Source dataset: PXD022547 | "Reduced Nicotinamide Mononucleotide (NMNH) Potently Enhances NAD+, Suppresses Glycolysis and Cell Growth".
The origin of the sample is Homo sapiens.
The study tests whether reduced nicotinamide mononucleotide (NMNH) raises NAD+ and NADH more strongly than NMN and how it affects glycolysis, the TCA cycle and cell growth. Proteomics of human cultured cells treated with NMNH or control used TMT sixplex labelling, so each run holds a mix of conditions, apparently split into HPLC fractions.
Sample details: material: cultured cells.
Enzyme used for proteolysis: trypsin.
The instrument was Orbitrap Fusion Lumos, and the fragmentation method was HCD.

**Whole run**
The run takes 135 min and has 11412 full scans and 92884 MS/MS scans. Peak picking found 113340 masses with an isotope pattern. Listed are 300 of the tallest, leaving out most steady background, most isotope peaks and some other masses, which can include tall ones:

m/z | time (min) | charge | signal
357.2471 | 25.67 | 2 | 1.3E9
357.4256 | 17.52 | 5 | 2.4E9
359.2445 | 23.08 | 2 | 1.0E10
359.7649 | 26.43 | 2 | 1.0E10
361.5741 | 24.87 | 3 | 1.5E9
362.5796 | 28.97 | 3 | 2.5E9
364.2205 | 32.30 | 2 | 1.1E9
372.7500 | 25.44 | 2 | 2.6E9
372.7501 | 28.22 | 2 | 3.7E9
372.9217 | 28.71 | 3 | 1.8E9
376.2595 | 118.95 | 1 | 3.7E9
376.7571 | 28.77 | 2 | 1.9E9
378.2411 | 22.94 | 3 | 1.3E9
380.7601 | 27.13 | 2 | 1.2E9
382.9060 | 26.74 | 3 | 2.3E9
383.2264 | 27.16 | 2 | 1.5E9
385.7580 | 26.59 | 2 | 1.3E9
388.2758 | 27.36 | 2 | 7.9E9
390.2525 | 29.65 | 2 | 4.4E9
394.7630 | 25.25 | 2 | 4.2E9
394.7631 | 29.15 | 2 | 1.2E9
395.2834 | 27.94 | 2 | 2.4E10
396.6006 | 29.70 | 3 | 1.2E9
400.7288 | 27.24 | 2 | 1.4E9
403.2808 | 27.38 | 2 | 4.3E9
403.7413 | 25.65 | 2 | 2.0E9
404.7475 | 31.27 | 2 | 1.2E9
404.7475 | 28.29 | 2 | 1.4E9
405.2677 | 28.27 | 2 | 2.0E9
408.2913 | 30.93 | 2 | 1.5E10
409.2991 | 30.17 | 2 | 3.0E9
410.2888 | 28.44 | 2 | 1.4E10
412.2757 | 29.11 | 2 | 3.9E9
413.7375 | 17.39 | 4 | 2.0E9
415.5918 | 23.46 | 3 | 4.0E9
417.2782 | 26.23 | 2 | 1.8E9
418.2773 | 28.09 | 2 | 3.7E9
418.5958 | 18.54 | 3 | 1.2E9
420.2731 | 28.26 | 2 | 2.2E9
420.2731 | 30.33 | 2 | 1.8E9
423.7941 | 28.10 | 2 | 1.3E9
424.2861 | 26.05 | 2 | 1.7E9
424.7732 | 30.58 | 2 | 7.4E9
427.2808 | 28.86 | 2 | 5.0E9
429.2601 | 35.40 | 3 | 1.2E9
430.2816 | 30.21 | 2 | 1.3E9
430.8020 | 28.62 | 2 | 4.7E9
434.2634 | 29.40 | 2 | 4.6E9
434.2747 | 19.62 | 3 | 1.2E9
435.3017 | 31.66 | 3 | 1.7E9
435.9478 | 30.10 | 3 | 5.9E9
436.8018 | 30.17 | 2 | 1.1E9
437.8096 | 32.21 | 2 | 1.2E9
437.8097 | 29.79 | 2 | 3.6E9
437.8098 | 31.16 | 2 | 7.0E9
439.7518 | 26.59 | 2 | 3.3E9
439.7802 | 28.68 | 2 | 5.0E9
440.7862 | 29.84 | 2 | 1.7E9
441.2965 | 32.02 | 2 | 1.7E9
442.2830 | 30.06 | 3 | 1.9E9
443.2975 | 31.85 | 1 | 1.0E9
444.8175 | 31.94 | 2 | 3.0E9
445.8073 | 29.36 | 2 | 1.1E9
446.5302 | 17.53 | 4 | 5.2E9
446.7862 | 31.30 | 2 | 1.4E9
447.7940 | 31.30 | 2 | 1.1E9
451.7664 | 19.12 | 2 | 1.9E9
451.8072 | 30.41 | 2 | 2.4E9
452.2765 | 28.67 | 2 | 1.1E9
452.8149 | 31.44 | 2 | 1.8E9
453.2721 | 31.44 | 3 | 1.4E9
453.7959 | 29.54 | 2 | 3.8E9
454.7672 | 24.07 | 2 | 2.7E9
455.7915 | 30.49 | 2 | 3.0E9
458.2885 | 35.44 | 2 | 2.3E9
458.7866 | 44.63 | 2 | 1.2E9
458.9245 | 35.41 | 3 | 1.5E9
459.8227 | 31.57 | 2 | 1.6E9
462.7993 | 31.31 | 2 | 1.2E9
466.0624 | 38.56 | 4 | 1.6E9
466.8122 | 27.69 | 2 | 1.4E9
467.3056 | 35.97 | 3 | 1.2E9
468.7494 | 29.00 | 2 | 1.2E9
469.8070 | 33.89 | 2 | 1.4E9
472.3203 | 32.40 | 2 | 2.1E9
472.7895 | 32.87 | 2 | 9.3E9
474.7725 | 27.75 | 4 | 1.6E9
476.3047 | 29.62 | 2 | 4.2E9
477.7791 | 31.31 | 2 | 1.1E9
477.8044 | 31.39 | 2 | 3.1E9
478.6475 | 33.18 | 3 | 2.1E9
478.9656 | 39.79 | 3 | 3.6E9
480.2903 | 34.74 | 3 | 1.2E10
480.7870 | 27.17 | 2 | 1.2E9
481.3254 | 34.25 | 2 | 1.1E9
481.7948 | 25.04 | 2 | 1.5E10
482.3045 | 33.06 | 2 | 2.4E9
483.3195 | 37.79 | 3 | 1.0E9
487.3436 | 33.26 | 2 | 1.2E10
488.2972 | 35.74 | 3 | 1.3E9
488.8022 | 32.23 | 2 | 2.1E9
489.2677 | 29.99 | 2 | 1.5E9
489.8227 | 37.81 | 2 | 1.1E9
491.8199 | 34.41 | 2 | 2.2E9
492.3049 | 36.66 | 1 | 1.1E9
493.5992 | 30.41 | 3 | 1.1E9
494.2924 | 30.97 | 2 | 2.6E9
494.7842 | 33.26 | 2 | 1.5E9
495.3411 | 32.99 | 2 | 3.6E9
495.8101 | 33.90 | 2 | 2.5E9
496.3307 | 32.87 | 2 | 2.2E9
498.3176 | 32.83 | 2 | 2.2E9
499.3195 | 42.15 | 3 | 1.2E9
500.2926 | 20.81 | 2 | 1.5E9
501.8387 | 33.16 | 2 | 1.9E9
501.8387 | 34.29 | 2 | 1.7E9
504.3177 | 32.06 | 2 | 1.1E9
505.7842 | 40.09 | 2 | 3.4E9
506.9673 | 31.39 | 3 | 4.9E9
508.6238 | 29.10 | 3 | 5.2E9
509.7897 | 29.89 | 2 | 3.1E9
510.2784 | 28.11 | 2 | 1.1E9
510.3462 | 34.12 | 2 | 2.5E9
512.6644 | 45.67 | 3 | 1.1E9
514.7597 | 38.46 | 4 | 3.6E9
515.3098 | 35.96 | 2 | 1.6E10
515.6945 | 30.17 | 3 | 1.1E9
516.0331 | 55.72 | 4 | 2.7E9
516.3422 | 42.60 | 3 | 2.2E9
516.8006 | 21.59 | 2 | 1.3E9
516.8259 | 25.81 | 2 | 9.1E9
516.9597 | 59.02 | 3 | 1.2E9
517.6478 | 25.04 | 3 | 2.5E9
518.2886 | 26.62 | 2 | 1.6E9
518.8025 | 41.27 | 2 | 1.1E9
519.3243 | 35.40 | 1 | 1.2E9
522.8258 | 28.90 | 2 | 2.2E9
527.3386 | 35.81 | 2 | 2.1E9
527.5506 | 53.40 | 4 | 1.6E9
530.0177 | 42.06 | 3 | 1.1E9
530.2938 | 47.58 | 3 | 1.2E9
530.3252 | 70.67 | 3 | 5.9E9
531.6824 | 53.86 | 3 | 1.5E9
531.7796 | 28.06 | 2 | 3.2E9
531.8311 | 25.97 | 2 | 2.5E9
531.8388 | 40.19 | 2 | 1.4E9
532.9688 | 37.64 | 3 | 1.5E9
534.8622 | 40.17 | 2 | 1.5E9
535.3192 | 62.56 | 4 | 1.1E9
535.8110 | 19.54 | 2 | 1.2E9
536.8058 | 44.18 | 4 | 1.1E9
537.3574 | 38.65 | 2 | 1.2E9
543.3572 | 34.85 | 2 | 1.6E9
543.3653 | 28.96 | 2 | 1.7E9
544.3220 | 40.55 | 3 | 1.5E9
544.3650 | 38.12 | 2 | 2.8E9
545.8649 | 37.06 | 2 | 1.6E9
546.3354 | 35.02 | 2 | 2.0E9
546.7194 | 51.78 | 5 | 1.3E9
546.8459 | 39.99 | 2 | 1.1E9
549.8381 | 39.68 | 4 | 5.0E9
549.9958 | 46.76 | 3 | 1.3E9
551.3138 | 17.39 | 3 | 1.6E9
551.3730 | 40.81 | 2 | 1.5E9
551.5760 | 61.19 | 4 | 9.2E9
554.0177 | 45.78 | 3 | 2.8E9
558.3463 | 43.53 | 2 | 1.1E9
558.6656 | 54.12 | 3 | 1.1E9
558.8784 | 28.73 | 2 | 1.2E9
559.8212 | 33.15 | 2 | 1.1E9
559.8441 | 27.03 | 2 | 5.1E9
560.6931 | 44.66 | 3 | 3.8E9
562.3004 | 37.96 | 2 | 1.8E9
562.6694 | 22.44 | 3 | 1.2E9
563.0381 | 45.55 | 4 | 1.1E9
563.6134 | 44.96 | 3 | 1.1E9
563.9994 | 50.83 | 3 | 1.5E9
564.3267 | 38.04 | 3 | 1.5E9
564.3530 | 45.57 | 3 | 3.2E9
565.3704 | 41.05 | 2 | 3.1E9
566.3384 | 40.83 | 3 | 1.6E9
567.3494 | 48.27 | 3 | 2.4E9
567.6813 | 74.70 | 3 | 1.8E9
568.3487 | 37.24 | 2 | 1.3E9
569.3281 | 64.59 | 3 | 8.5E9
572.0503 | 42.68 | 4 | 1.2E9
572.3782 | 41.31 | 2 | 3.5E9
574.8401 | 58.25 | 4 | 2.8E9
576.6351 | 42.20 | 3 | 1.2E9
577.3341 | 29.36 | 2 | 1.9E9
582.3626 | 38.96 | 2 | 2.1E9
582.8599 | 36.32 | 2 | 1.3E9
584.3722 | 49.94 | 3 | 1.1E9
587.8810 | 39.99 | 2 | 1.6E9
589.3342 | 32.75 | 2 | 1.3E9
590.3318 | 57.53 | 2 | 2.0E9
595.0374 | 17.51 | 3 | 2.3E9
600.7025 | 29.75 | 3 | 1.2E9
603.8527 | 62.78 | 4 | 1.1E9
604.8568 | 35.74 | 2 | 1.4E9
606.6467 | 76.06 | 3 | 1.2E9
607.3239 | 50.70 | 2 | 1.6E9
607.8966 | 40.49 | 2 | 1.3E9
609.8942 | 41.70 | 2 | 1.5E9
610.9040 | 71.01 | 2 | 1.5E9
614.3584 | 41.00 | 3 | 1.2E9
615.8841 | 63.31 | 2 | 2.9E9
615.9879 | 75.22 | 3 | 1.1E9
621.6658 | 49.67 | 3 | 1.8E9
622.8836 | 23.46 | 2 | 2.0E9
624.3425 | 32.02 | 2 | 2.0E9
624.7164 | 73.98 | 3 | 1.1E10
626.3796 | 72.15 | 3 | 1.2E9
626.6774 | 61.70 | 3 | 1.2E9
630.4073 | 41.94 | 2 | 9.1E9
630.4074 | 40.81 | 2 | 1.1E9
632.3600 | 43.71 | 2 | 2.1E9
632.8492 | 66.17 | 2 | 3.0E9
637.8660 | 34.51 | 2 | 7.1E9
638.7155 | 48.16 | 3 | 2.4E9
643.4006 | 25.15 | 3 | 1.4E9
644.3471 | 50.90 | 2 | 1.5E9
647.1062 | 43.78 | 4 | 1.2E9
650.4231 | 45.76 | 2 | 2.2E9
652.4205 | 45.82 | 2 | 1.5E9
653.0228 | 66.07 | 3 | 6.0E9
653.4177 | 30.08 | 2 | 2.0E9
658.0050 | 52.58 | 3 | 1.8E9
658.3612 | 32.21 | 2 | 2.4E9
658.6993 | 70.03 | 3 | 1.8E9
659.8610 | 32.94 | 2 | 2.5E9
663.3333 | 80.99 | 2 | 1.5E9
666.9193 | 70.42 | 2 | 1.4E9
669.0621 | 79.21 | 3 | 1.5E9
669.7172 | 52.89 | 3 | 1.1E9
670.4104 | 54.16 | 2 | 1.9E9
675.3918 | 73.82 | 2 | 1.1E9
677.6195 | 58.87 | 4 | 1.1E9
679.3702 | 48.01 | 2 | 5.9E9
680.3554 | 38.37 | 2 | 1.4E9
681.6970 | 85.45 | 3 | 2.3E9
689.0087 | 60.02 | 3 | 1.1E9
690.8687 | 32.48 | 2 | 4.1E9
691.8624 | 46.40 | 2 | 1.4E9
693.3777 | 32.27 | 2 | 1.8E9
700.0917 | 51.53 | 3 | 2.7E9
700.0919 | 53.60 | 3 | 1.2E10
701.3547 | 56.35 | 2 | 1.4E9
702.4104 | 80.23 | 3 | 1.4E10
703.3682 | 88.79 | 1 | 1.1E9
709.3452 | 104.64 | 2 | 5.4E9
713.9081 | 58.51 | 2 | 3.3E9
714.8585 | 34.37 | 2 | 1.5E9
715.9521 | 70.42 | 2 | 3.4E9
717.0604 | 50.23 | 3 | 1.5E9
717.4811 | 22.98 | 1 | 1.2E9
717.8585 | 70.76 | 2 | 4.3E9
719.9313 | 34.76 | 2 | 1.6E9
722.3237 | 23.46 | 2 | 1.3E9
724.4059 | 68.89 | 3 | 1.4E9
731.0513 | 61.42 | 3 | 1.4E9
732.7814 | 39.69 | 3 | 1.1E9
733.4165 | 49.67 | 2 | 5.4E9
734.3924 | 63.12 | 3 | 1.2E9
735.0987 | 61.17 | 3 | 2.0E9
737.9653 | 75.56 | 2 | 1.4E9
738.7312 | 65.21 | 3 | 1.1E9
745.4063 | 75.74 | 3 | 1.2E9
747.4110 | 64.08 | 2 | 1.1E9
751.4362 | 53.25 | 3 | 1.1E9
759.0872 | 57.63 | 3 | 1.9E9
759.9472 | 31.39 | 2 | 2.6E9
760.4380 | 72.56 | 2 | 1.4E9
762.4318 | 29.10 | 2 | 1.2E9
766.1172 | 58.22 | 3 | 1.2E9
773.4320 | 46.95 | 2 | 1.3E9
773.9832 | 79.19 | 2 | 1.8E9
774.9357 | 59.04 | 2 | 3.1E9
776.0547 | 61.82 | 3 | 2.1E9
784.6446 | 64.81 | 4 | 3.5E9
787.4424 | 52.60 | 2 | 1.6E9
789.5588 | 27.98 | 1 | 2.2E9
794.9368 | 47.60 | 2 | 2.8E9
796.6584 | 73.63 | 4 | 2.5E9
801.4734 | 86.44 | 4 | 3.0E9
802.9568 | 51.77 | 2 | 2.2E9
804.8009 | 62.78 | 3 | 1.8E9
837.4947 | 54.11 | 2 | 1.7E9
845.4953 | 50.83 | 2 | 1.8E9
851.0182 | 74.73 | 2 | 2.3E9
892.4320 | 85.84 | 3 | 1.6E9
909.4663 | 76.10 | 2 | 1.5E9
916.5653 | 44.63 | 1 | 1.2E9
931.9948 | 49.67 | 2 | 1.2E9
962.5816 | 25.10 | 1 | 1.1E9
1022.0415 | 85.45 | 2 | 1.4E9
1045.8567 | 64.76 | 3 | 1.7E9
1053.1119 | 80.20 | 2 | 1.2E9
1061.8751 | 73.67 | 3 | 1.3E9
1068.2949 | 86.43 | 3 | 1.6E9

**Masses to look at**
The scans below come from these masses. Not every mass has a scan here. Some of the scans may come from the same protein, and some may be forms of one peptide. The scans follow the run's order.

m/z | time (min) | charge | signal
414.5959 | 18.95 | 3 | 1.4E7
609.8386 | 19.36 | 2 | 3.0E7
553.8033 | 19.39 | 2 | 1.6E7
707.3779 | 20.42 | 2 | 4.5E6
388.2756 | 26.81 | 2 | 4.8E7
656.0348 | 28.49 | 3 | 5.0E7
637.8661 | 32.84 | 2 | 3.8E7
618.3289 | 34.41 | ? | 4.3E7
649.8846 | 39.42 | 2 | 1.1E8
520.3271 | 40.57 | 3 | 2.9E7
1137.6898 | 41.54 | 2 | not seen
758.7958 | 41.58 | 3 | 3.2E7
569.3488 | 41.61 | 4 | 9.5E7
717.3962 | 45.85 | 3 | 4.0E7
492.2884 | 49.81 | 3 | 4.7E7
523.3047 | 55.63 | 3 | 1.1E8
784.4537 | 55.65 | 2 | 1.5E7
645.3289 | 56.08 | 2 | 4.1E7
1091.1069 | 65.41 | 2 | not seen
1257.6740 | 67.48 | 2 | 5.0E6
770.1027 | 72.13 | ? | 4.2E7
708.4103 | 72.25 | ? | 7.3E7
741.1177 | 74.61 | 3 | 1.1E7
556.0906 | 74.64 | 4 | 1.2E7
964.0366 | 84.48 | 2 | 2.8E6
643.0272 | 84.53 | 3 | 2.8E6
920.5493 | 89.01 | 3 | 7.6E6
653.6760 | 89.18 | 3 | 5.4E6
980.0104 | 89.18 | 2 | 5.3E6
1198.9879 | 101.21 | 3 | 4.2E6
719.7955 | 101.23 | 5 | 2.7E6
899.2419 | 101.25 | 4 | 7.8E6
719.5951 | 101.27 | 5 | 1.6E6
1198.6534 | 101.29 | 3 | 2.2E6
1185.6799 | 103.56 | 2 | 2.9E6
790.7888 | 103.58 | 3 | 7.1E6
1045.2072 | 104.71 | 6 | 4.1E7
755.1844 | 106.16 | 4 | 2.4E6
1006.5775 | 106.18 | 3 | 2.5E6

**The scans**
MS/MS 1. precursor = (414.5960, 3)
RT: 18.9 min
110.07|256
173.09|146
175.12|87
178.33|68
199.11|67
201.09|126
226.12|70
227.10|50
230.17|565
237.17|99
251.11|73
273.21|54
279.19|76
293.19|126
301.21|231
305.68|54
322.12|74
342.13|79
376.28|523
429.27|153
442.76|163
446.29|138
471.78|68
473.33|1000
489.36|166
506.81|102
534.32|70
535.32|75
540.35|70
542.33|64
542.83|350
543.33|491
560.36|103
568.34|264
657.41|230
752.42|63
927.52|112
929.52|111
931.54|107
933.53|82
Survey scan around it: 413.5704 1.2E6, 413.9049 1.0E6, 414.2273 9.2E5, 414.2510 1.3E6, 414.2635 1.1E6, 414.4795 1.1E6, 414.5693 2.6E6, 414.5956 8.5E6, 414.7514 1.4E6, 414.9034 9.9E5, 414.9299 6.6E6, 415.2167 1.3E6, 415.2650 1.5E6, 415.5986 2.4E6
Proposed peptides: {"(tmt)-AQRPSPK(tmt)": "99%"}
From: Protein capicua homolog (CIC, Q96RK0)
Assigned peaks: tag ion 230.17, y2++ 237.17, a1 273.21, b3++ 293.19, b1 301.21, y1 376.28, b2 429.27, y2 473.33, y3-NH3 543.33, y3 560.36, b3-NH3 568.34, y4 657.41, b5-NH3 752.42

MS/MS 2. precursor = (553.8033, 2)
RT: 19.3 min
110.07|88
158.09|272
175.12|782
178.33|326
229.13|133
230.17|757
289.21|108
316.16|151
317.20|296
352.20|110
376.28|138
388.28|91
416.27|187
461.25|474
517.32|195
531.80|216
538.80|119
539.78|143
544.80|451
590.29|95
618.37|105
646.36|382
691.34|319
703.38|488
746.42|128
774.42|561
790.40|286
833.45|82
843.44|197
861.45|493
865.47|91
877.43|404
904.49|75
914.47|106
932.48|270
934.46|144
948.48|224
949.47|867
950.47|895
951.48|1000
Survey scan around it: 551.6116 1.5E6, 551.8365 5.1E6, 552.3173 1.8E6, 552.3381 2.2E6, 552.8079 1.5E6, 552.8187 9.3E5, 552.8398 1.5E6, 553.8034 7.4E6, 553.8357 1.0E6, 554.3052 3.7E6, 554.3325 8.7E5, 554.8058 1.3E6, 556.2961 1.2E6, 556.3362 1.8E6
Proposed peptides: {"(tmt)-SVTEGASAR": "99%"}
From: Parafibromin (CDC73, Q6P1J9)
Assigned peaks: y1-NH3 158.09, y1 175.12, y2-NH3 229.13, tag ion 230.17, a1 289.21, y3-NH3 316.16, b1 317.20, a2 388.28, b2 416.27, y5 461.25, b3 517.32, p-H2O++ 544.80, y6 590.29, a4 618.37, b4 646.36, y7 691.34, b5 703.38, a6 746.42, b6 774.42, y8 790.40, b7-H2O 843.44, b7 861.45, a8 904.49, b8-H2O 914.47, b8 932.48

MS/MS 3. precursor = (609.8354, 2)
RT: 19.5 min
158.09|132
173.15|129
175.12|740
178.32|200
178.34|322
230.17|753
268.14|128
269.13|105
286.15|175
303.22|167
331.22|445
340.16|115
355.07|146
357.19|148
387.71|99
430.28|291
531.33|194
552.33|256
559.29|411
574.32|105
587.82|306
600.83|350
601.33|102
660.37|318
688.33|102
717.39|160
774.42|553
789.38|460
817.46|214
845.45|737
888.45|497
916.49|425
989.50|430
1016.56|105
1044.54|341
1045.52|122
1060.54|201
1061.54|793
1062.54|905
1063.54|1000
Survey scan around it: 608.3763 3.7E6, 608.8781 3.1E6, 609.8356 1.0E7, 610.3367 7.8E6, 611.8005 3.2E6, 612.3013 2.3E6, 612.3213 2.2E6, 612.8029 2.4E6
Proposed peptides: {"(tmt)-TVTEGGAAQR": "99%"}
From: Neurabin-1 (PPP1R9A, Q9ULJ8)
Assigned peaks: y1-NH3 158.09, y1 175.12, tag ion 230.17, y2-NH3 286.15, a1 303.22, b1 331.22, y3-NH3 357.19, b2 430.28, b3 531.33, y6 559.29, p-H2O++ 600.83, b4 660.37, y7 688.33, b5 717.39, b6 774.42, y8 789.38, a7 817.46, b7 845.45, y9 888.45, b8 916.49, a9 1016.56, b9 1044.54

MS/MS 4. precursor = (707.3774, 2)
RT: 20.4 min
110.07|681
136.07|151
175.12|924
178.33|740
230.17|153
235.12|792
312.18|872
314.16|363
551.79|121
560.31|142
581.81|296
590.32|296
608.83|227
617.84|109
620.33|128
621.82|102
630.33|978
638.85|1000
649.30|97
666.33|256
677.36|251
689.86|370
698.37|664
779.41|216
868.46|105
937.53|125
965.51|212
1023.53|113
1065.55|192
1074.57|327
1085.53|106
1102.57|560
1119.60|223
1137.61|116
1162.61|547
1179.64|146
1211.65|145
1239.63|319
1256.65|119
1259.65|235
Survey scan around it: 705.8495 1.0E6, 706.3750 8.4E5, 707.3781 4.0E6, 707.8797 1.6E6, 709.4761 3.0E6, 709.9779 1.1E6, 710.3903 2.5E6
Proposed peptides: {"HPPFRLPQEHR": "99%"}
From: Condensin complex subunit 1 (NCAPD2, Q15021)
Assigned peaks: H immonium 110.07, y1 175.12, b2 235.12, y2 312.18, b3-H2O 314.16, b9++ 551.79, y9-NH3++ 581.81, y9++ 590.32, b10++ 620.33, y10-NH3++ 630.33, y10++ 638.85, y5-NH3 649.30, y5 666.33, p-H2O++ 698.37, y6 779.41, y8-NH3 1065.55, b9-NH3 1085.53, b9 1102.57, y9-NH3 1162.61, y9 1179.64, b10 1239.63, y10-NH3 1259.65

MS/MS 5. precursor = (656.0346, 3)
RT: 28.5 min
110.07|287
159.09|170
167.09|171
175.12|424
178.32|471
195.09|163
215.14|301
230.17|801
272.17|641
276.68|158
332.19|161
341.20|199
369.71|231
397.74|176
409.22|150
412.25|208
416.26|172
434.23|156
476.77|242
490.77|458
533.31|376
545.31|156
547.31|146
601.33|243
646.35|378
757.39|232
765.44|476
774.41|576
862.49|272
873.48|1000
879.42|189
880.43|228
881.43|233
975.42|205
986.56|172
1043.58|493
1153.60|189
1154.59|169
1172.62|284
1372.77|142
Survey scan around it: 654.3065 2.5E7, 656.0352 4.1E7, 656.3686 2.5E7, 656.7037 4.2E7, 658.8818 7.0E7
Proposed peptides: {"LEGHK(tmt)EGIVQTEQIR": "99%"}
From: Parafibromin (CDC73, Q6P1J9)
Assigned peaks: H immonium 110.07, int(GH-CO) 167.09, y1 175.12, int(GH) 195.09, a2 215.14, tag ion 230.17, b5++ 397.74, y3 416.26, b7++ 490.77, y4 545.31, b8++ 547.31, y5 646.35, y6-NH3 757.39, y11++ 765.44, y6 774.41, y13++ 862.49, y7 873.48, y8 986.56, y9 1043.58, y10 1172.62

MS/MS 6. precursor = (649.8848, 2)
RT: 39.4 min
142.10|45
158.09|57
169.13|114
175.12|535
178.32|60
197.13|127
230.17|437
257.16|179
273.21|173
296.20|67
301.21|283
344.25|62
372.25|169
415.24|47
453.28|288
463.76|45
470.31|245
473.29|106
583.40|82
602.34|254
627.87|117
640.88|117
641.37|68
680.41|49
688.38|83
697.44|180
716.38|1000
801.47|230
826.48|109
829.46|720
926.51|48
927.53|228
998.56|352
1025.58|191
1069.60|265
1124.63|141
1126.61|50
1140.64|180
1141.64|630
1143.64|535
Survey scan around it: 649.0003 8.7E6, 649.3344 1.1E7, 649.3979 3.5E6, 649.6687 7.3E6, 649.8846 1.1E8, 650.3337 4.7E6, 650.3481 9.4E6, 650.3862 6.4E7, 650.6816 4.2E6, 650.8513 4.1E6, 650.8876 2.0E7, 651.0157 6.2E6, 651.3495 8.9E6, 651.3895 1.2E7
Proposed peptides: {"(tmt)-AATENIPVVR": "99%"}
From: Parafibromin (CDC73, Q6P1J9)
Assigned peaks: y1-NH3 158.09, int(PV-CO) 169.13, y1 175.12, int(PV) 197.13, tag ion 230.17, y2-NH3 257.16, a1 273.21, int(PVV) 296.20, b1 301.21, a2 344.25, b2 372.25, y4-NH3 453.28, y4 470.31, b3 473.29, y5 583.40, b4 602.34, p-H2O++ 640.88, p-NH3++ 641.37, y6-NH3 680.41, a5 688.38, y6 697.44, b5 716.38, a6 801.47, y7 826.48, b6 829.46, b7 926.51, y8 927.53, y9 998.56, b8 1025.58

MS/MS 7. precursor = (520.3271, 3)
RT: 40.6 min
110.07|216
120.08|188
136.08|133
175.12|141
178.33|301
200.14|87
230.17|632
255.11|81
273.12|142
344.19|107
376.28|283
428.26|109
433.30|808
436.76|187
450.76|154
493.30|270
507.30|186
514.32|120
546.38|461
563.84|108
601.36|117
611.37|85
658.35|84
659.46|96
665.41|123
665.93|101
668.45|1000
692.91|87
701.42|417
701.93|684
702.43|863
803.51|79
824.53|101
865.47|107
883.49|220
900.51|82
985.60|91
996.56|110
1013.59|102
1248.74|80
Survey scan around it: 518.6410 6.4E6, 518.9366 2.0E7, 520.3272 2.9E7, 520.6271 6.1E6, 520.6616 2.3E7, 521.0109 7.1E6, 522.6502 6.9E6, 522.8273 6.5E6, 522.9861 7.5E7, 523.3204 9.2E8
Proposed peptides: {"(tmt)-LREQGSLLGK(tmt)": "99%"}
From: Multifunctional protein CAD (CAD, P27708)
Assigned peaks: tag ion 230.17, int(QGS-H2O) 255.11, int(QGS) 273.12, y1 376.28, y2 433.30, b6++ 450.76, b7++ 507.30, p-H2O+++ 514.32, y3 546.38, b8++ 563.84, b3-NH3 611.37, y4 659.46, y6 803.51, b6-NH3 883.49, b6 900.51, a7 985.60, b7-NH3 996.56, b7 1013.59

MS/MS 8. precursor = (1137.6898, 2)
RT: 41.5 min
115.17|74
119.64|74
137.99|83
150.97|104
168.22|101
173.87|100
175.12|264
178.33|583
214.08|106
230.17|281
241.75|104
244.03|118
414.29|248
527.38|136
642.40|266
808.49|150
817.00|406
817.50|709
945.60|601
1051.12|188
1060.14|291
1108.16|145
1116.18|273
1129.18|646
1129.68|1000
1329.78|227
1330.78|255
Proposed peptides: {"(tmt)-ALLDNTK(tmt)DK(tmt)NTVVR": "90%"}
From: Stalled ribosome sensor GCN1 (GCN1, Q92616)
Assigned peaks: y1 175.12, tag ion 230.17, b2 414.29, b3 527.38, b4 642.40, y10++ 817.00, y10++ isotope 817.50, y6 945.60, p-NH3++ 1129.18, p-NH3++ isotope 1129.68, b8 1329.78, b8 isotope 1330.78

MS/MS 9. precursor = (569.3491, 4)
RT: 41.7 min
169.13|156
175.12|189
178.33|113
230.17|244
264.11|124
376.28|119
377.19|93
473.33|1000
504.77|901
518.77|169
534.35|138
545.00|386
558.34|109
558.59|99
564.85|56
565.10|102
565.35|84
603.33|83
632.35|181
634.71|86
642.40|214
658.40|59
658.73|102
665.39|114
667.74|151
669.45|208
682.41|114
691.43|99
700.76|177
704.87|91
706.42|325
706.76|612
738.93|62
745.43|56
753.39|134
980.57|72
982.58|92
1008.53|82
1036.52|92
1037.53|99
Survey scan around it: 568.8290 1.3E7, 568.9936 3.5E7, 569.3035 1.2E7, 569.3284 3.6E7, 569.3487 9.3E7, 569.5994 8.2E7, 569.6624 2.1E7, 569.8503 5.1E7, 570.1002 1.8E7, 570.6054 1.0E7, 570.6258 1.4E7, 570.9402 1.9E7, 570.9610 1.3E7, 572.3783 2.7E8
Proposed peptides: {"(tmt)-ALLDNTK(tmt)DK(tmt)NTVVR": "90%"}
From: Stalled ribosome sensor GCN1 (GCN1, Q92616)
Assigned peaks: y1 175.12, tag ion 230.17, y10+++ 545.00, p-H2O++++ 564.85, p-NH3++++ 565.10, p-NH3++++ isotope 565.35, b11+++ 634.71, b4 642.40, y13+++ 658.73, b8++ 665.39, b12+++ 667.74, b13+++ 700.76

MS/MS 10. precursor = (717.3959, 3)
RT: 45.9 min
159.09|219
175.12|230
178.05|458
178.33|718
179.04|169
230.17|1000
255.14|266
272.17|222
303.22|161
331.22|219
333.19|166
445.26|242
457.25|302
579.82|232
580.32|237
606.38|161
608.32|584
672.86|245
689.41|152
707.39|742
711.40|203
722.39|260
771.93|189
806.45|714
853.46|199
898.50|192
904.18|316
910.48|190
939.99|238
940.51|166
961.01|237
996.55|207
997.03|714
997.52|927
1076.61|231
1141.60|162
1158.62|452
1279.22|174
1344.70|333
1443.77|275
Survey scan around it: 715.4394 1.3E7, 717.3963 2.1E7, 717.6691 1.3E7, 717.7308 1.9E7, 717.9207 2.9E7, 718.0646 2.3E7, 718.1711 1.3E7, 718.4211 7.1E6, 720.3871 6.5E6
Proposed peptides: {"(tmt)-TNYVVWGTGK(tmt)EGQPR": "99%"}
From: Parafibromin (CDC73, Q6P1J9)
Assigned peaks: W immonium 159.09, y1 175.12, tag ion 230.17, y2-NH3 255.14, y2 272.17, a1 303.22, b1 331.22, b2 445.26, y4 457.25, y9++ 579.82, a3 580.32, b3 608.32, y10++ 672.86, b4 707.39, p-H2O+++ 711.40, y11++ 722.39, y12++ 771.93, b5 806.45, y13++ 853.46, y14++ 910.48, b13++ 939.99, y9-NH3 1141.60, y9 1158.62, y10 1344.70, y11 1443.77

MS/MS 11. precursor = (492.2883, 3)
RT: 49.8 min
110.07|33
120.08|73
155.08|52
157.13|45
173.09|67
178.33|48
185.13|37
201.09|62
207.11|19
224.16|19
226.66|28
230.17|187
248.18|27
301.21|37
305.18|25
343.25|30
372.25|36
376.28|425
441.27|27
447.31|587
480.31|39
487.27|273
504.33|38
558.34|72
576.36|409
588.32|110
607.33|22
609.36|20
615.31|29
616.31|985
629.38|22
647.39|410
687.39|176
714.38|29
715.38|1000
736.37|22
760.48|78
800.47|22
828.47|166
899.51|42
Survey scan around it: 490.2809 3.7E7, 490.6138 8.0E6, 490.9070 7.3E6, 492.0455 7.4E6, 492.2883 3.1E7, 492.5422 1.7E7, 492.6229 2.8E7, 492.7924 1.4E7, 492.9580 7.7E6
Proposed peptides: {"(tmt)-AADEVLAEAK(tmt)": "99%"}
From: Parafibromin (CDC73, Q6P1J9)
Assigned peaks: int(LA-CO) 157.13, int(AE-CO) 173.09, int(LA) 185.13, int(AE) 201.09, y2++ 224.16, tag ion 230.17, b1 301.21, b2 372.25, y1 376.28, y2 447.31, b3 487.27, y3-H2O 558.34, y3 576.36, a4 588.32, b4 616.31, y4-H2O 629.38, y4 647.39, a5 687.39, b5 715.38, y5 760.48, a6 800.47, b6 828.47, b7 899.51

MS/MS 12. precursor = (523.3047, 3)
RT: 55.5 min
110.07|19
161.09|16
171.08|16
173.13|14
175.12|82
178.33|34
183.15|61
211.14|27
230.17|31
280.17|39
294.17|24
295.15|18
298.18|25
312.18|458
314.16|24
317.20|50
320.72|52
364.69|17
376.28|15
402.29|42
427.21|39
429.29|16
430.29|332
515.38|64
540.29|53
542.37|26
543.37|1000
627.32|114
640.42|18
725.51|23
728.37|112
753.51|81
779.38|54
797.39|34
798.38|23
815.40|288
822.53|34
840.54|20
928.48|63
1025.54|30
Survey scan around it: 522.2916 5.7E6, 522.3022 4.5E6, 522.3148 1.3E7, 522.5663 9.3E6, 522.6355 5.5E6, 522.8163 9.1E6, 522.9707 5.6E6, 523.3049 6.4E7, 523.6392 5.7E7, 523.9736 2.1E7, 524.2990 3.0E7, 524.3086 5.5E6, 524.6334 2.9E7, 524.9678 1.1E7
Proposed peptides: {"(tmt)-SLLPLSTSLDHR": "99%"}
From: Gem-associated protein 5 (GEMIN5, Q8TEQ6)
Assigned peaks: H immonium 110.07, y1 175.12, int(LP-CO) 183.15, int(LP) 211.14, tag ion 230.17, int(PLS-H2O) 280.17, y2-H2O 294.17, y2-NH3 295.15, int(PLS) 298.18, y2 312.18, y5++ 314.16, b1 317.20, y6++ 364.69, a2 402.29, y3 427.21, b2 430.29, a3 515.38, y4 540.29, b3 543.37, y5 627.32, b4 640.42, a5 725.51, y6 728.37, b5 753.51, y7-H2O 797.39, y7-NH3 798.38, y7 815.40, b6-H2O 822.53, b6 840.54, y8 928.48, y9 1025.54

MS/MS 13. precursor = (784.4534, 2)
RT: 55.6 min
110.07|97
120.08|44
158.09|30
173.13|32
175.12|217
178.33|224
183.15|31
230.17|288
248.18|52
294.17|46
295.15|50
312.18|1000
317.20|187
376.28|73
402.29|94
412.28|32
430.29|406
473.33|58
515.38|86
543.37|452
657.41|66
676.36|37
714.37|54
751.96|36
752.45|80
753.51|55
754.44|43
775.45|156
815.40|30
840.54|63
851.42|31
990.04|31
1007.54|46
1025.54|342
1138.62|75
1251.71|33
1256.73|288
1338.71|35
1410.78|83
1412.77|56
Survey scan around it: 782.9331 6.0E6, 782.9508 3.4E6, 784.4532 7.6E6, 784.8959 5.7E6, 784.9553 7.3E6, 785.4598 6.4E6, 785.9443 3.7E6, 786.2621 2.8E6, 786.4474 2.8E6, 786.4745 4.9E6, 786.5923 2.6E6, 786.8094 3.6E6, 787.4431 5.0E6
Same neutral mass as scan 12, in a different charge state and at about the same time. Shared peaks include that scan's b2, b3, b5, b6, y1, y2, y7 and y9.
Proposed peptides: {"(tmt)-SLLPLSTSLDHR": "99%"}
From: Gem-associated protein 5 (GEMIN5, Q8TEQ6)
Assigned peaks: H immonium 110.07, y1-NH3 158.09, y1 175.12, tag ion 230.17, y2-H2O 294.17, y2-NH3 295.15, y2 312.18, b1 317.20, a2 402.29, b2-H2O 412.28, b2 430.29, a3 515.38, b3 543.37, b5 753.51, p-H2O++ 775.45, y7 815.40, b6 840.54, y9-H2O 1007.54, y9 1025.54, y10 1138.62, y11 1251.71, b10 1256.73

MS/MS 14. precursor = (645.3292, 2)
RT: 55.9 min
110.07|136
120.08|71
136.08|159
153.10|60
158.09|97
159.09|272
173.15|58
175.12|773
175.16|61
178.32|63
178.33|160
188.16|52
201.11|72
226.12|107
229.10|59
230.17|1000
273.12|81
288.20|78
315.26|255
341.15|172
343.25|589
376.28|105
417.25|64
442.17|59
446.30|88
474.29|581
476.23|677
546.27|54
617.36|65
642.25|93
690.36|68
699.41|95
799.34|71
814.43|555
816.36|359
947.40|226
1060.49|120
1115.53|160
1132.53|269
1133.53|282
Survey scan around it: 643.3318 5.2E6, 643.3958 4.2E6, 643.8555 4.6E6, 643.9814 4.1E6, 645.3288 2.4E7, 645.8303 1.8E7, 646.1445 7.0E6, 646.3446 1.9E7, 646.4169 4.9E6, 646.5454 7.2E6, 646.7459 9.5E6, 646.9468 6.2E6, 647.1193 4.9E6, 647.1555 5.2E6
Proposed peptides: {"(tmt)-LMPQDWDR": "99%"}
From: Parafibromin (CDC73, Q6P1J9)
Assigned peaks: y1-NH3 158.09, W immonium 159.09, y1 175.12, int(MP-CO) 201.11, int(PQ) 226.12, int(MP) 229.10, tag ion 230.17, y2-NH3 273.12, a1 315.26, int(PQD) 341.15, b1 343.25, a2 446.30, b2 474.29, y3 476.23, int(PQDWD) 642.25, b4 699.41, y6-NH3 799.34, b5 814.43, y6 816.36, y7 947.40

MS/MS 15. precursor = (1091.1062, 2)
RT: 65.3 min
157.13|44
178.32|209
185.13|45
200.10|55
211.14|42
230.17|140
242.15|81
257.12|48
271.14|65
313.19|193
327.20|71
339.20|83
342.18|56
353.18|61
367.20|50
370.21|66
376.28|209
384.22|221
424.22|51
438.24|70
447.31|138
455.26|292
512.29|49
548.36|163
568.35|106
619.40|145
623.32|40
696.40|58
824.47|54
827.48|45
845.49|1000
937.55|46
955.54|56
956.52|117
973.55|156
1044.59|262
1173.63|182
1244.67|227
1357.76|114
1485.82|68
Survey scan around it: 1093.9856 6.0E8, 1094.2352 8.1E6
Proposed peptides: {"ALQAAIQQLAEAQPEATAK(tmt)": "99%"}
From: Stalled ribosome sensor GCN1 (GCN1, Q92616)
Assigned peaks: a2 157.13, b2 185.13, int(QA) 200.10, tag ion 230.17, int(LQ) 242.15, int(QQ) 257.12, int(QAA) 271.14, b3 313.19, b4-NH3 367.20, int(IQQ) 370.21, y1 376.28, b4 384.22, b5-NH3 438.24, y2 447.31, b5 455.26, y3 548.36, b6 568.35, y4 619.40, b7 696.40, y6-H2O 827.48, y6 845.49, b9 937.55, y7-H2O 955.54, y7-NH3 956.52, y7 973.55, y8 1044.59, y9 1173.63, y10 1244.67, y11 1357.76, y12 1485.82

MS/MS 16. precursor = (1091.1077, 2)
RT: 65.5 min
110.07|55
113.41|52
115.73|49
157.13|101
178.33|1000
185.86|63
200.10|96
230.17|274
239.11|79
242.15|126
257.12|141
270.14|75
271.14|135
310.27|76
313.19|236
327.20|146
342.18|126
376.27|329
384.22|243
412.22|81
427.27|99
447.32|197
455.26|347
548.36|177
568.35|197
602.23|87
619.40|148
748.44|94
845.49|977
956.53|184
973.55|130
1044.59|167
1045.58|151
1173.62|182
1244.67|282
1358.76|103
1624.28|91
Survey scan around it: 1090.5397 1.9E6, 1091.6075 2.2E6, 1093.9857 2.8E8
Same precursor as scan 15 and at about the same time. Shared peaks include scan 15's y2, y3, y4, y6, y7, y8, y9 and y10.
Proposed peptides: {"ALQAAIQQLAEAQPEATAK(tmt)": "99%"}
From: Stalled ribosome sensor GCN1 (GCN1, Q92616)
Assigned peaks: a2 157.13, int(QA) 200.10, tag ion 230.17, int(LQ) 242.15, int(QQ) 257.12, int(QAA) 271.14, b3 313.19, y1 376.27, b4 384.22, a5 427.27, y2 447.32, b5 455.26, y3 548.36, b6 568.35, y4 619.40, y5 748.44, y6 845.49, y7-NH3 956.53, y7 973.55, y8 1044.59, y9 1173.62, y10 1244.67

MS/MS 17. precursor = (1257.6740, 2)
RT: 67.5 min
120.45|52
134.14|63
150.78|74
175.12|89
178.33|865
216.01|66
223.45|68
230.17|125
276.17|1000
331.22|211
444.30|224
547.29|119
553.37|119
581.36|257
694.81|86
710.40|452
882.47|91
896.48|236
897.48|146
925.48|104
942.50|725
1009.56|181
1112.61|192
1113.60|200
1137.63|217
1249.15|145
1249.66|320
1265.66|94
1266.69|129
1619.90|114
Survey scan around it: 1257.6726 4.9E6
Proposed peptides: {"(tmt)-TLHEWLQQHGIPGLQGVDTR": "99%"}
From: Multifunctional protein CAD (CAD, P27708)
Assigned peaks: y1 175.12, tag ion 230.17, y2 276.17, b1 331.22, b2 444.30, y5 547.29, a3 553.37, b3 581.36, b4 710.40, b5 896.48, y9-NH3 925.48, y9 942.50, b6 1009.56, y11 1112.61, b7 1137.63, p-NH3++ 1249.15, y12 1249.66

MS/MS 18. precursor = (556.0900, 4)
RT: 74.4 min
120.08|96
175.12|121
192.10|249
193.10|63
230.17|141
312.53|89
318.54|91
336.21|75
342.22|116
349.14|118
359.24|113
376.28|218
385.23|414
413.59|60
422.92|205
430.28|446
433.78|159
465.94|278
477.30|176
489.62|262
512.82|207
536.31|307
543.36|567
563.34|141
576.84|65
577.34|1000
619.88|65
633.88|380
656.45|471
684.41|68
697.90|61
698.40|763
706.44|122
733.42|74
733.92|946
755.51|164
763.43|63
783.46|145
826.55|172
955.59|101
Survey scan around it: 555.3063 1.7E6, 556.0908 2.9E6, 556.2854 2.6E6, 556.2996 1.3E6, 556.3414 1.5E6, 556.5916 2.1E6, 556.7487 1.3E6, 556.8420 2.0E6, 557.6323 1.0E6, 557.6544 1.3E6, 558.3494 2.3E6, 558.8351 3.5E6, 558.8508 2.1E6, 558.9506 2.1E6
Proposed peptides: {"(tmt)-K(tmt)AAHSAELEAVLLALAR": "99%"}
From: Pericentrin (PCNT, O95613)
Assigned peaks: y1 175.12, tag ion 230.17, b5+++ 318.54, b6+++ 342.22, y3 359.24, b7+++ 385.23, b8+++ 422.92, y4 430.28, b4++ 433.78, b9+++ 465.94, b5++ 477.30, b10+++ 489.62, b6++ 512.82, y5 543.36, b7++ 577.34, b8++ 633.88, y6 656.45, b9++ 698.40, b10++ 733.92, y7 755.51, b11++ 783.46, y8 826.55, y9 955.59

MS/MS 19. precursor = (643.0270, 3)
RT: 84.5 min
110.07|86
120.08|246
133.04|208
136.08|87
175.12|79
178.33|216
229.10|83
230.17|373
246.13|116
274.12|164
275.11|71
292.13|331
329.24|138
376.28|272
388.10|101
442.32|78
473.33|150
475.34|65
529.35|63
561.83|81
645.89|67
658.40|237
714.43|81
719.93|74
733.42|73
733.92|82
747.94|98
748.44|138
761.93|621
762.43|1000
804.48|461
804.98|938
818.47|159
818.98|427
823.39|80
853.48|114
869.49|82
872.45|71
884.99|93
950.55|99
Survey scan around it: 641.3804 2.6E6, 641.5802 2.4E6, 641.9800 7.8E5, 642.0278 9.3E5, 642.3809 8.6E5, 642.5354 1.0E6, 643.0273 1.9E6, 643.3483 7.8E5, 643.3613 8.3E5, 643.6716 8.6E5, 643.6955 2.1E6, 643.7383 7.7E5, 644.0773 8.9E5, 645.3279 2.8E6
Proposed peptides: {"(tmt)-VLSEPNPRPVFGIC(cam)L": "99%"}
From: Multifunctional protein CAD (CAD, P27708)
Assigned peaks: F immonium 120.08, C(cam) immonium 133.04, tag ion 230.17, y2-H2O 274.12, y2 292.13, b1 329.24, b2 442.32, b3 529.35, b8++ 561.83, b4 658.40, b11++ 733.42, b11++ isotope 733.92, b12++ 761.93, b12++ isotope 762.43, b13++ 818.47, b6 869.49

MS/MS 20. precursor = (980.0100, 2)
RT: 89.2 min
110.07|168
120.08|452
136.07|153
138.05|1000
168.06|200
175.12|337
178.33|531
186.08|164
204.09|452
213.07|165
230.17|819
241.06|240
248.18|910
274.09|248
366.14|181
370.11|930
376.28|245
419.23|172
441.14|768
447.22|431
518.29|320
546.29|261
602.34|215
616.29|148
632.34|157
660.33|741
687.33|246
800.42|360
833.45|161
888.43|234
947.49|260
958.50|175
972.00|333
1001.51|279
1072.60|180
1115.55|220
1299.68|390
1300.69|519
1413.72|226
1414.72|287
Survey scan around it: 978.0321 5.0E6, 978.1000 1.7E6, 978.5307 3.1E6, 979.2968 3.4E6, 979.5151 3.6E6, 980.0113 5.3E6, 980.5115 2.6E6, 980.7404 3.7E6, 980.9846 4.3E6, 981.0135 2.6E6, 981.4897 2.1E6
Proposed peptides: {"(tmt)-GC(cam)VNPMINIEQLWR": "99%"}
From: Cleavage stimulation factor subunit 3 (CSTF3, Q12996)
Assigned peaks: y1 175.12, tag ion 230.17, a2 419.23, b2 447.22, a3 518.29, b3 546.29, y4 602.34, a4 632.34, b4 660.33, b6 888.43, y7 958.50, b7 1001.51, b8 1115.55, y10 1299.68, y10 isotope 1300.69, y11 1413.72, y11 isotope 1414.72

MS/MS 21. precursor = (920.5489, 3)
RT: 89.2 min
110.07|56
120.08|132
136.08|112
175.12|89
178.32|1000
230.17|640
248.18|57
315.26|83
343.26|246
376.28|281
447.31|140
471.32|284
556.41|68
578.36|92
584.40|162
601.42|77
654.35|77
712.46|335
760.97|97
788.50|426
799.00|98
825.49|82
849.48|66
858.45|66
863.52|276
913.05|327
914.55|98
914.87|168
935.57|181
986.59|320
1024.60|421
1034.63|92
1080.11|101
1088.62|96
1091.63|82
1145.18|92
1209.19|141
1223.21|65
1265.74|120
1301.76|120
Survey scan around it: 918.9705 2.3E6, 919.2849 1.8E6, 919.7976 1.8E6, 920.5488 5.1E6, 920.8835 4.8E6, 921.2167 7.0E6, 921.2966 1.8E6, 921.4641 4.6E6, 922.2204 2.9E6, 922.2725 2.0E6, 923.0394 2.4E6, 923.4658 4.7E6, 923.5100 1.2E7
Proposed peptides: {"(tmt)-IQLQPTSIEK(tmt)EVFPIMAK(tmt)": "99%"}
From: Mannose-1-phosphate guanylyltransferase catalytic subunit beta (GMPPB, Q9Y5P6)
Assigned peaks: F immonium 120.08, tag ion 230.17, a1 315.26, b1 343.26, y1 376.28, y2 447.31, b2 471.32, a3 556.41, y3 578.36, b3 584.40, b4 712.46, y9++ 760.97, y5 788.50, b10++ 799.00, y10++ 825.49, b11++ 863.52, b12++ 913.05, p-H2O+++ 914.55, p-NH3+++ 914.87, y6 935.57, b13++ 986.59, y14++ 1024.60, y7 1034.63, y15-NH3++ 1080.11, y15++ 1088.62, y16++ 1145.18, y17++ 1209.19

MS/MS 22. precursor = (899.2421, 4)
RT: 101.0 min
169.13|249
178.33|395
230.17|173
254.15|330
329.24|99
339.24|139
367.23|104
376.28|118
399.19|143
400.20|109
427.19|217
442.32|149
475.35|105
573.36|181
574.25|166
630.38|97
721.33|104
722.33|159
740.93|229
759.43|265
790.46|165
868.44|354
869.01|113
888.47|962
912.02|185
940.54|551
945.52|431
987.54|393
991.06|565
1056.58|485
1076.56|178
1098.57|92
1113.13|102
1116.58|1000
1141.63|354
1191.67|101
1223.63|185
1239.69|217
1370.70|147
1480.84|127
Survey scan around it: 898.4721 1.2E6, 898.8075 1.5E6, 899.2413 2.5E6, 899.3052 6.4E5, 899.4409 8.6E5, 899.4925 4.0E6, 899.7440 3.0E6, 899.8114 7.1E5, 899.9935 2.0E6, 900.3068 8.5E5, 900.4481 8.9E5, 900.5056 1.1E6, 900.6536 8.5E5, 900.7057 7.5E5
Proposed peptides: {"(tmt)-VIMGEEVEPVGLMTGSGVVGVK(tmt)VPQFSFSR": "99%"}
From: Multifunctional protein CAD (CAD, P27708)
Assigned peaks: tag ion 230.17, int(PVG) 254.15, b1 329.24, int(PVGL) 367.23, b2 442.32, b3 573.36, b4 630.38, y11++ 740.93, b5 759.43, y12++ 790.46, y7 868.44, b6 888.47, y15++ 912.02, y16++ 940.54, b7 987.54, y17++ 991.06, y18++ 1056.58, b8-H2O 1098.57, y19++ 1113.13, b8 1116.58, y20++ 1141.63, y22++ 1239.69, y11 1480.84

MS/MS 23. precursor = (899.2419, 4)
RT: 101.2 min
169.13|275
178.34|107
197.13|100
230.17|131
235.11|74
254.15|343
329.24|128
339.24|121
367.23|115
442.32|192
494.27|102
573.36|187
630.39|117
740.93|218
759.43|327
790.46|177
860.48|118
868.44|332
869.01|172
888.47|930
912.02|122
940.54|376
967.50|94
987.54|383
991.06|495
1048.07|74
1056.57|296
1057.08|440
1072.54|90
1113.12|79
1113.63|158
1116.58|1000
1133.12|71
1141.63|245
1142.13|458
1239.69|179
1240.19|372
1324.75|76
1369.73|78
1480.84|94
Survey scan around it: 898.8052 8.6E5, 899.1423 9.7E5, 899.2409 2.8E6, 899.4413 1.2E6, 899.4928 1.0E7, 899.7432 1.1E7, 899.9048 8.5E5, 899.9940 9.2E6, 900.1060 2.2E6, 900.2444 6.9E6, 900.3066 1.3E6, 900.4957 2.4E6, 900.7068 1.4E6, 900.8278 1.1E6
Same precursor as scan 22 and at about the same time. Recurring here: that scan's y12++, y15++, y16++, y17++, y18++, y19++, y20++ and y22++.
Proposed peptides: {"(tmt)-VIMGEEVEPVGLMTGSGVVGVK(tmt)VPQFSFSR": "99%"}
From: Multifunctional protein CAD (CAD, P27708)
Assigned peaks: int(PV-CO) 169.13, int(PV) 197.13, tag ion 230.17, int(FS) 235.11, int(PVG) 254.15, b1 329.24, int(PVGL) 367.23, b2 442.32, b3 573.36, b4 630.39, y11++ 740.93, b5 759.43, y12++ 790.46, a6 860.48, b6 888.47, y15++ 912.02, y16++ 940.54, y8 967.50, b7 987.54, y17++ 991.06, y18-NH3++ 1048.07, y18++ 1056.57, y18++ isotope 1057.08, y19++ 1113.12, b8 1116.58, y20-NH3++ 1133.12, y20++ 1141.63, y20++ isotope 1142.13, y22++ 1239.69, y22++ isotope 1240.19, y9 1324.75, b11 1369.73, y11 1480.84

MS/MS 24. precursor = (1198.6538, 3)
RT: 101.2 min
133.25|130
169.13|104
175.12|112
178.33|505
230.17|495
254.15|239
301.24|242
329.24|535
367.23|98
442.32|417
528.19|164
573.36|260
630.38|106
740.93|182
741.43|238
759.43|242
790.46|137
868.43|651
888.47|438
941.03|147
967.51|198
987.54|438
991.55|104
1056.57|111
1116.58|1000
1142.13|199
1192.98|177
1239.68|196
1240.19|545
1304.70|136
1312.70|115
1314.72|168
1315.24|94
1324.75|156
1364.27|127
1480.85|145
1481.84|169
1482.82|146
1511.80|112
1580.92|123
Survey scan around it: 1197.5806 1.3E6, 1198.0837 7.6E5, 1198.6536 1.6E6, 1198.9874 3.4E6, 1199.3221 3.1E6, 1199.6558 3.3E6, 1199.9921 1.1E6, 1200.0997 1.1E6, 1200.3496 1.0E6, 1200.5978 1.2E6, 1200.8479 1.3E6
Same neutral mass as scan 22, in a different charge state and at about the same time. Recurring here: that scan's b7, b8, y7, y11, y11++, y12++, y18++ and y22++.
Proposed peptides: {"(tmt)-VIMGEEVEPVGLMTGSGVVGVK(tmt)VPQFSFSR": "99%"}
From: Multifunctional protein CAD (CAD, P27708)
Assigned peaks: y1 175.12, tag ion 230.17, int(PVG) 254.15, a1 301.24, b1 329.24, int(PVGL) 367.23, b2 442.32, b3 573.36, b4 630.38, y11++ 740.93, y11++ isotope 741.43, b5 759.43, y12++ 790.46, y7 868.43, b6 888.47, y8 967.51, b7 987.54, y18++ 1056.57, b8 1116.58, p-NH3+++ 1192.98, y22++ 1239.68, y22++ isotope 1240.19, b10 1312.70, y9 1324.75, y11 1480.85, y11 isotope 1481.84, b12 1482.82

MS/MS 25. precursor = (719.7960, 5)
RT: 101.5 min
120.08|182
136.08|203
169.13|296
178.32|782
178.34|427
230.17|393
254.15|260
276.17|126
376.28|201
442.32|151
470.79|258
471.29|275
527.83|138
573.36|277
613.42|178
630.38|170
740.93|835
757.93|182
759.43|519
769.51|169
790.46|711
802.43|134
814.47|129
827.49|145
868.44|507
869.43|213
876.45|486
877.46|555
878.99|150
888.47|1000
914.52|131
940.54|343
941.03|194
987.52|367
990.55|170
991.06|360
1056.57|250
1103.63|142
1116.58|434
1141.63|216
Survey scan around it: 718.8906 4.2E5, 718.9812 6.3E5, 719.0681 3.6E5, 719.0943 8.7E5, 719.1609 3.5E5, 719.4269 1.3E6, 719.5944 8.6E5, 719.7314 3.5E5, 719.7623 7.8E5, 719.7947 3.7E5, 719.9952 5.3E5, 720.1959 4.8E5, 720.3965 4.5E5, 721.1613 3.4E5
Proposed peptides: {"(tmt)-VIMGEEVEPVGLMTGSGVVGVK(tmt)VPQFSFSR selected as M+1": "90%"}
From: Multifunctional protein CAD (CAD, P27708)
Assigned peaks: F immonium 120.08, tag ion 230.17, int(PVG) 254.15, b2 442.32, b3 573.36, int(VGVK(tmt)) 613.42, b4 630.38, y11++ 740.93, b5 759.43, y12++ 790.46, y7 868.44, b6 888.47, y16++ 940.54, b7 987.52, y17++ 991.06, y18++ 1056.57, b8 1116.58, y20++ 1141.63

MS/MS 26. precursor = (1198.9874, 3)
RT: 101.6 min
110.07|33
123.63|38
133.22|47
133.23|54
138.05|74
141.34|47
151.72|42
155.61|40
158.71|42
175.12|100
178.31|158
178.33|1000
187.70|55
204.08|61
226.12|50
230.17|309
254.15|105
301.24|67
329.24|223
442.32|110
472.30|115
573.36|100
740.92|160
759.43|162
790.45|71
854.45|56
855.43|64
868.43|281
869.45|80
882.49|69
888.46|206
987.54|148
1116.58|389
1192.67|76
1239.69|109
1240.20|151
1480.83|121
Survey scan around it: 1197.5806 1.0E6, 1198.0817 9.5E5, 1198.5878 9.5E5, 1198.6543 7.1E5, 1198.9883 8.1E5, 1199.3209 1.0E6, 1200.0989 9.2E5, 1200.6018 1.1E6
Proposed peptides: {"(tmt)-VIMGEEVEPVGLMTGSGVVGVK(tmt)VPQFSFSR selected as M+1": "90%"}
From: Multifunctional protein CAD (CAD, P27708)
Assigned peaks: y1 175.12, int(PQ) 226.12, tag ion 230.17, int(PVG) 254.15, a1 301.24, b1 329.24, b2 442.32, b3 573.36, y11++ 740.92, b5 759.43, y12++ 790.45, y7 868.43, b6 888.46, b7 987.54, b8 1116.58, p-H2O+++ 1192.67, y22++ 1239.69, y11 1480.83

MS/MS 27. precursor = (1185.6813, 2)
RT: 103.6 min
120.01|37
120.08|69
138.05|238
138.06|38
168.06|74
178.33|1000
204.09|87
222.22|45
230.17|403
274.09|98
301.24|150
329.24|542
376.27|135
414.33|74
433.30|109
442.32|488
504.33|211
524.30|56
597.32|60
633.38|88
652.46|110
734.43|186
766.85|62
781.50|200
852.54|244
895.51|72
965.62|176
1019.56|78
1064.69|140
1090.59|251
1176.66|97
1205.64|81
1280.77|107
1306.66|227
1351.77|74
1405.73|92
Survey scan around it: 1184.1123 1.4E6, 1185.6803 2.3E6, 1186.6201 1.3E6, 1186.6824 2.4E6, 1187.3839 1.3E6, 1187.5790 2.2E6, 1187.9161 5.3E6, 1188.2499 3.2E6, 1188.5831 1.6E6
Proposed peptides: {"(tmt)-VLPLEALVTDAGEVTEAGK(tmt)": "99%"}
From: Stalled ribosome sensor GCN1 (GCN1, Q92616)
Assigned peaks: tag ion 230.17, a1 301.24, b1 329.24, y1 376.27, a2 414.33, y2 433.30, b2 442.32, y3 504.33, y4 633.38, b4 652.46, y5 734.43, b5 781.50, b6 852.54, b7 965.62, y8 1019.56, b8 1064.69, y9 1090.59, p-H2O++ 1176.66, b10 1280.77, y11 1306.66, y12 1405.73

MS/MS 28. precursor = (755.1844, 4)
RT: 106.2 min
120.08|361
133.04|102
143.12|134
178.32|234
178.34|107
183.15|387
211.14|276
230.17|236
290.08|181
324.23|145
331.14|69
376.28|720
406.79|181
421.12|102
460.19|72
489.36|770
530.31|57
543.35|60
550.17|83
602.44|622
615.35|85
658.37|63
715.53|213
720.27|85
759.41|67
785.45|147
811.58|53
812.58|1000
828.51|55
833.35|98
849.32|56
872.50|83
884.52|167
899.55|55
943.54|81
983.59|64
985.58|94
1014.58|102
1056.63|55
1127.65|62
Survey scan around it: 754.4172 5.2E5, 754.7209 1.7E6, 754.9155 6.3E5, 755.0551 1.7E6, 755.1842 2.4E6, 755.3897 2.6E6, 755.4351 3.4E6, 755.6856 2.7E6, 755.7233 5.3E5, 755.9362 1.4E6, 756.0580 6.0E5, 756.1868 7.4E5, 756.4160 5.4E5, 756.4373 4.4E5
Proposed peptides: {"GIC(cam)EMELLDGK(tmt)QTLAAFVPLLLK(tmt)": "90%"}
From: Condensin complex subunit 1 (NCAPD2, Q15021)
Assigned peaks: F immonium 120.08, C(cam) immonium 133.04, a2 143.12, int(PL-CO) 183.15, int(PL) 211.14, tag ion 230.17, int(C(cam)E) 290.08, int(PLL) 324.23, b3 331.14, y1 376.28, y5++ 406.79, int(C(cam)EM) 421.12, b4 460.19, y2 489.36, int(GK(tmt)Q) 543.35, int(C(cam)EME) 550.17, y3 602.44, int(DGK(tmt)Q) 658.37, y4 715.53, b6 720.27, y5 812.58, b7 833.35

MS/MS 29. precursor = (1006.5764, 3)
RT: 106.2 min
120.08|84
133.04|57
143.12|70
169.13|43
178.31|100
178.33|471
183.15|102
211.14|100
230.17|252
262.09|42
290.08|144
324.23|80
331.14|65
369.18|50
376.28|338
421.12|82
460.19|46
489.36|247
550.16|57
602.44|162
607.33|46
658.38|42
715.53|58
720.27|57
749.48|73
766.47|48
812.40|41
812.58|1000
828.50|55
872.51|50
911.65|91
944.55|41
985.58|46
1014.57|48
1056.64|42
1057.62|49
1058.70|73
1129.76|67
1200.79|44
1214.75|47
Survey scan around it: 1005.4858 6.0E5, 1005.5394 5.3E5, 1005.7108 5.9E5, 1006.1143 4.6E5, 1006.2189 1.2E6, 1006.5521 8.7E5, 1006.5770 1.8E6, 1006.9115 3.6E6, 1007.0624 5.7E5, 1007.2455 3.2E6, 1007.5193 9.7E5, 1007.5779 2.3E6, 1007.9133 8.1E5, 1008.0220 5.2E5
The same neutral mass as scan 28, at another charge and at about the same time. Shared peaks include scan 28's b3, b4, b6, y1, y2, y3, y4 and y5.
Proposed peptides: {"GIC(cam)EMELLDGK(tmt)QTLAAFVPLLLK(tmt)": "99%"}
From: Condensin complex subunit 1 (NCAPD2, Q15021)
Assigned peaks: F immonium 120.08, C(cam) immonium 133.04, a2 143.12, int(PL-CO) 183.15, int(PL) 211.14, tag ion 230.17, int(C(cam)E-CO) 262.09, int(C(cam)E) 290.08, int(PLL) 324.23, b3 331.14, y1 376.28, int(C(cam)EM) 421.12, b4 460.19, y2 489.36, int(C(cam)EME) 550.16, y3 602.44, y4 715.53, b6 720.27, y5 812.58, y6 911.65, y8 1129.76, y9 1200.79

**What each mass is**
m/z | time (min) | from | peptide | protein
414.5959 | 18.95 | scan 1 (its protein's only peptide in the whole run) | (tmt)-AQRPSPK(tmt) | CIC (rests on one peptide)
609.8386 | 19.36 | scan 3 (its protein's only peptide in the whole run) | (tmt)-TVTEGGAAQR | PPP1R9A (rests on one peptide)
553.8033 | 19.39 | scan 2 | (tmt)-SVTEGASAR | CDC73
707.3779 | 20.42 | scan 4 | HPPFRLPQEHR | NCAPD2
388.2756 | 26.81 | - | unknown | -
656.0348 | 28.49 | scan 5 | LEGHK(tmt)EGIVQTEQIR | CDC73
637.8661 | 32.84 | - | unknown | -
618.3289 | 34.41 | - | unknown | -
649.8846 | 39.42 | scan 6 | (tmt)-AATENIPVVR | CDC73
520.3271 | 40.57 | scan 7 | (tmt)-LREQGSLLGK(tmt) | CAD
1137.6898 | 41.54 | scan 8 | (tmt)-ALLDNTK(tmt)DK(tmt)NTVVR | GCN1
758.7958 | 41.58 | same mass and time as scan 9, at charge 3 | (tmt)-ALLDNTK(tmt)DK(tmt)NTVVR | GCN1
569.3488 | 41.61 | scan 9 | (tmt)-ALLDNTK(tmt)DK(tmt)NTVVR | GCN1
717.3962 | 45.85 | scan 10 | (tmt)-TNYVVWGTGK(tmt)EGQPR | CDC73
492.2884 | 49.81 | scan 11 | (tmt)-AADEVLAEAK(tmt) | CDC73
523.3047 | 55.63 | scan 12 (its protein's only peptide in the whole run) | (tmt)-SLLPLSTSLDHR | GEMIN5 (rests on one peptide)
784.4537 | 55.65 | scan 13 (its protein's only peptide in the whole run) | (tmt)-SLLPLSTSLDHR | GEMIN5 (rests on one peptide)
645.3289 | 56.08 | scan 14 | (tmt)-LMPQDWDR | CDC73
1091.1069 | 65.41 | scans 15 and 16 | ALQAAIQQLAEAQPEATAK(tmt) | GCN1
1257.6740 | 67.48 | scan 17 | (tmt)-TLHEWLQQHGIPGLQGVDTR | CAD
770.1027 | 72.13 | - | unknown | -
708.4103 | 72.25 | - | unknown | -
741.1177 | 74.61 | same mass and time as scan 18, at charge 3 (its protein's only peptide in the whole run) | (tmt)-K(tmt)AAHSAELEAVLLALAR | PCNT (rests on one peptide)
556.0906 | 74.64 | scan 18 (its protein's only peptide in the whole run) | (tmt)-K(tmt)AAHSAELEAVLLALAR | PCNT (rests on one peptide)
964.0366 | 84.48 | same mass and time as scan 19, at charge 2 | (tmt)-VLSEPNPRPVFGIC(cam)L | CAD
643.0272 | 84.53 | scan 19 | (tmt)-VLSEPNPRPVFGIC(cam)L | CAD
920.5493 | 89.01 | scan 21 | (tmt)-IQLQPTSIEK(tmt)EVFPIMAK(tmt) | GMPPB
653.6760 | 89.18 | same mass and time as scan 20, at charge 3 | (tmt)-GC(cam)VNPMINIEQLWR | CSTF3
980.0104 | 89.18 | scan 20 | (tmt)-GC(cam)VNPMINIEQLWR | CSTF3
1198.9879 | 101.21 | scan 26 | (tmt)-VIMGEEVEPVGLMTGSGVVGVK(tmt)VPQFSFSR selected as M+1 | CAD
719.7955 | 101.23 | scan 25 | (tmt)-VIMGEEVEPVGLMTGSGVVGVK(tmt)VPQFSFSR selected as M+1 | CAD
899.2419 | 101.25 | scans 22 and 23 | (tmt)-VIMGEEVEPVGLMTGSGVVGVK(tmt)VPQFSFSR | CAD
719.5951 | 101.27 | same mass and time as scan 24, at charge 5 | (tmt)-VIMGEEVEPVGLMTGSGVVGVK(tmt)VPQFSFSR | CAD
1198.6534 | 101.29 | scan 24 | (tmt)-VIMGEEVEPVGLMTGSGVVGVK(tmt)VPQFSFSR | CAD
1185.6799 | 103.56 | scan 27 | (tmt)-VLPLEALVTDAGEVTEAGK(tmt) | GCN1
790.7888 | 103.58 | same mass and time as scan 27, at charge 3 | (tmt)-VLPLEALVTDAGEVTEAGK(tmt) | GCN1
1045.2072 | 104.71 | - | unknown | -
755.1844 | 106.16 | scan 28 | GIC(cam)EMELLDGK(tmt)QTLAAFVPLLLK(tmt) | NCAPD2
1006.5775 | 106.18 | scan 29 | GIC(cam)EMELLDGK(tmt)QTLAAFVPLLLK(tmt) | NCAPD2

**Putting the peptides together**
- Scans 2, 5, 6, 10, 11 and 14: 6 peptides of Parafibromin (CDC73, Q6P1J9). These scans cover residues 38-52, 78-87, 127-136, 157-171, 322-330 and 434-441 of its 531 residues.
- Scans 4, 28 and 29: 2 peptides of Condensin complex subunit 1 (NCAPD2, Q15021). These scans cover residues 834-844 and 998-1020 of its 1401 residues.
- Scans 7, 17, 19, 22, 23, 24, 25 and 26: 4 peptides of Multifunctional protein CAD (CAD, P27708). These scans cover residues 103-122, 128-137, 239-253 and 1241-1270 of its 2225 residues.
- Scans 8, 9, 15, 16 and 27: 3 peptides of Stalled ribosome sensor GCN1 (GCN1, Q92616). These scans cover residues 69-87, 617-635 and 2596-2609 of its 2671 residues.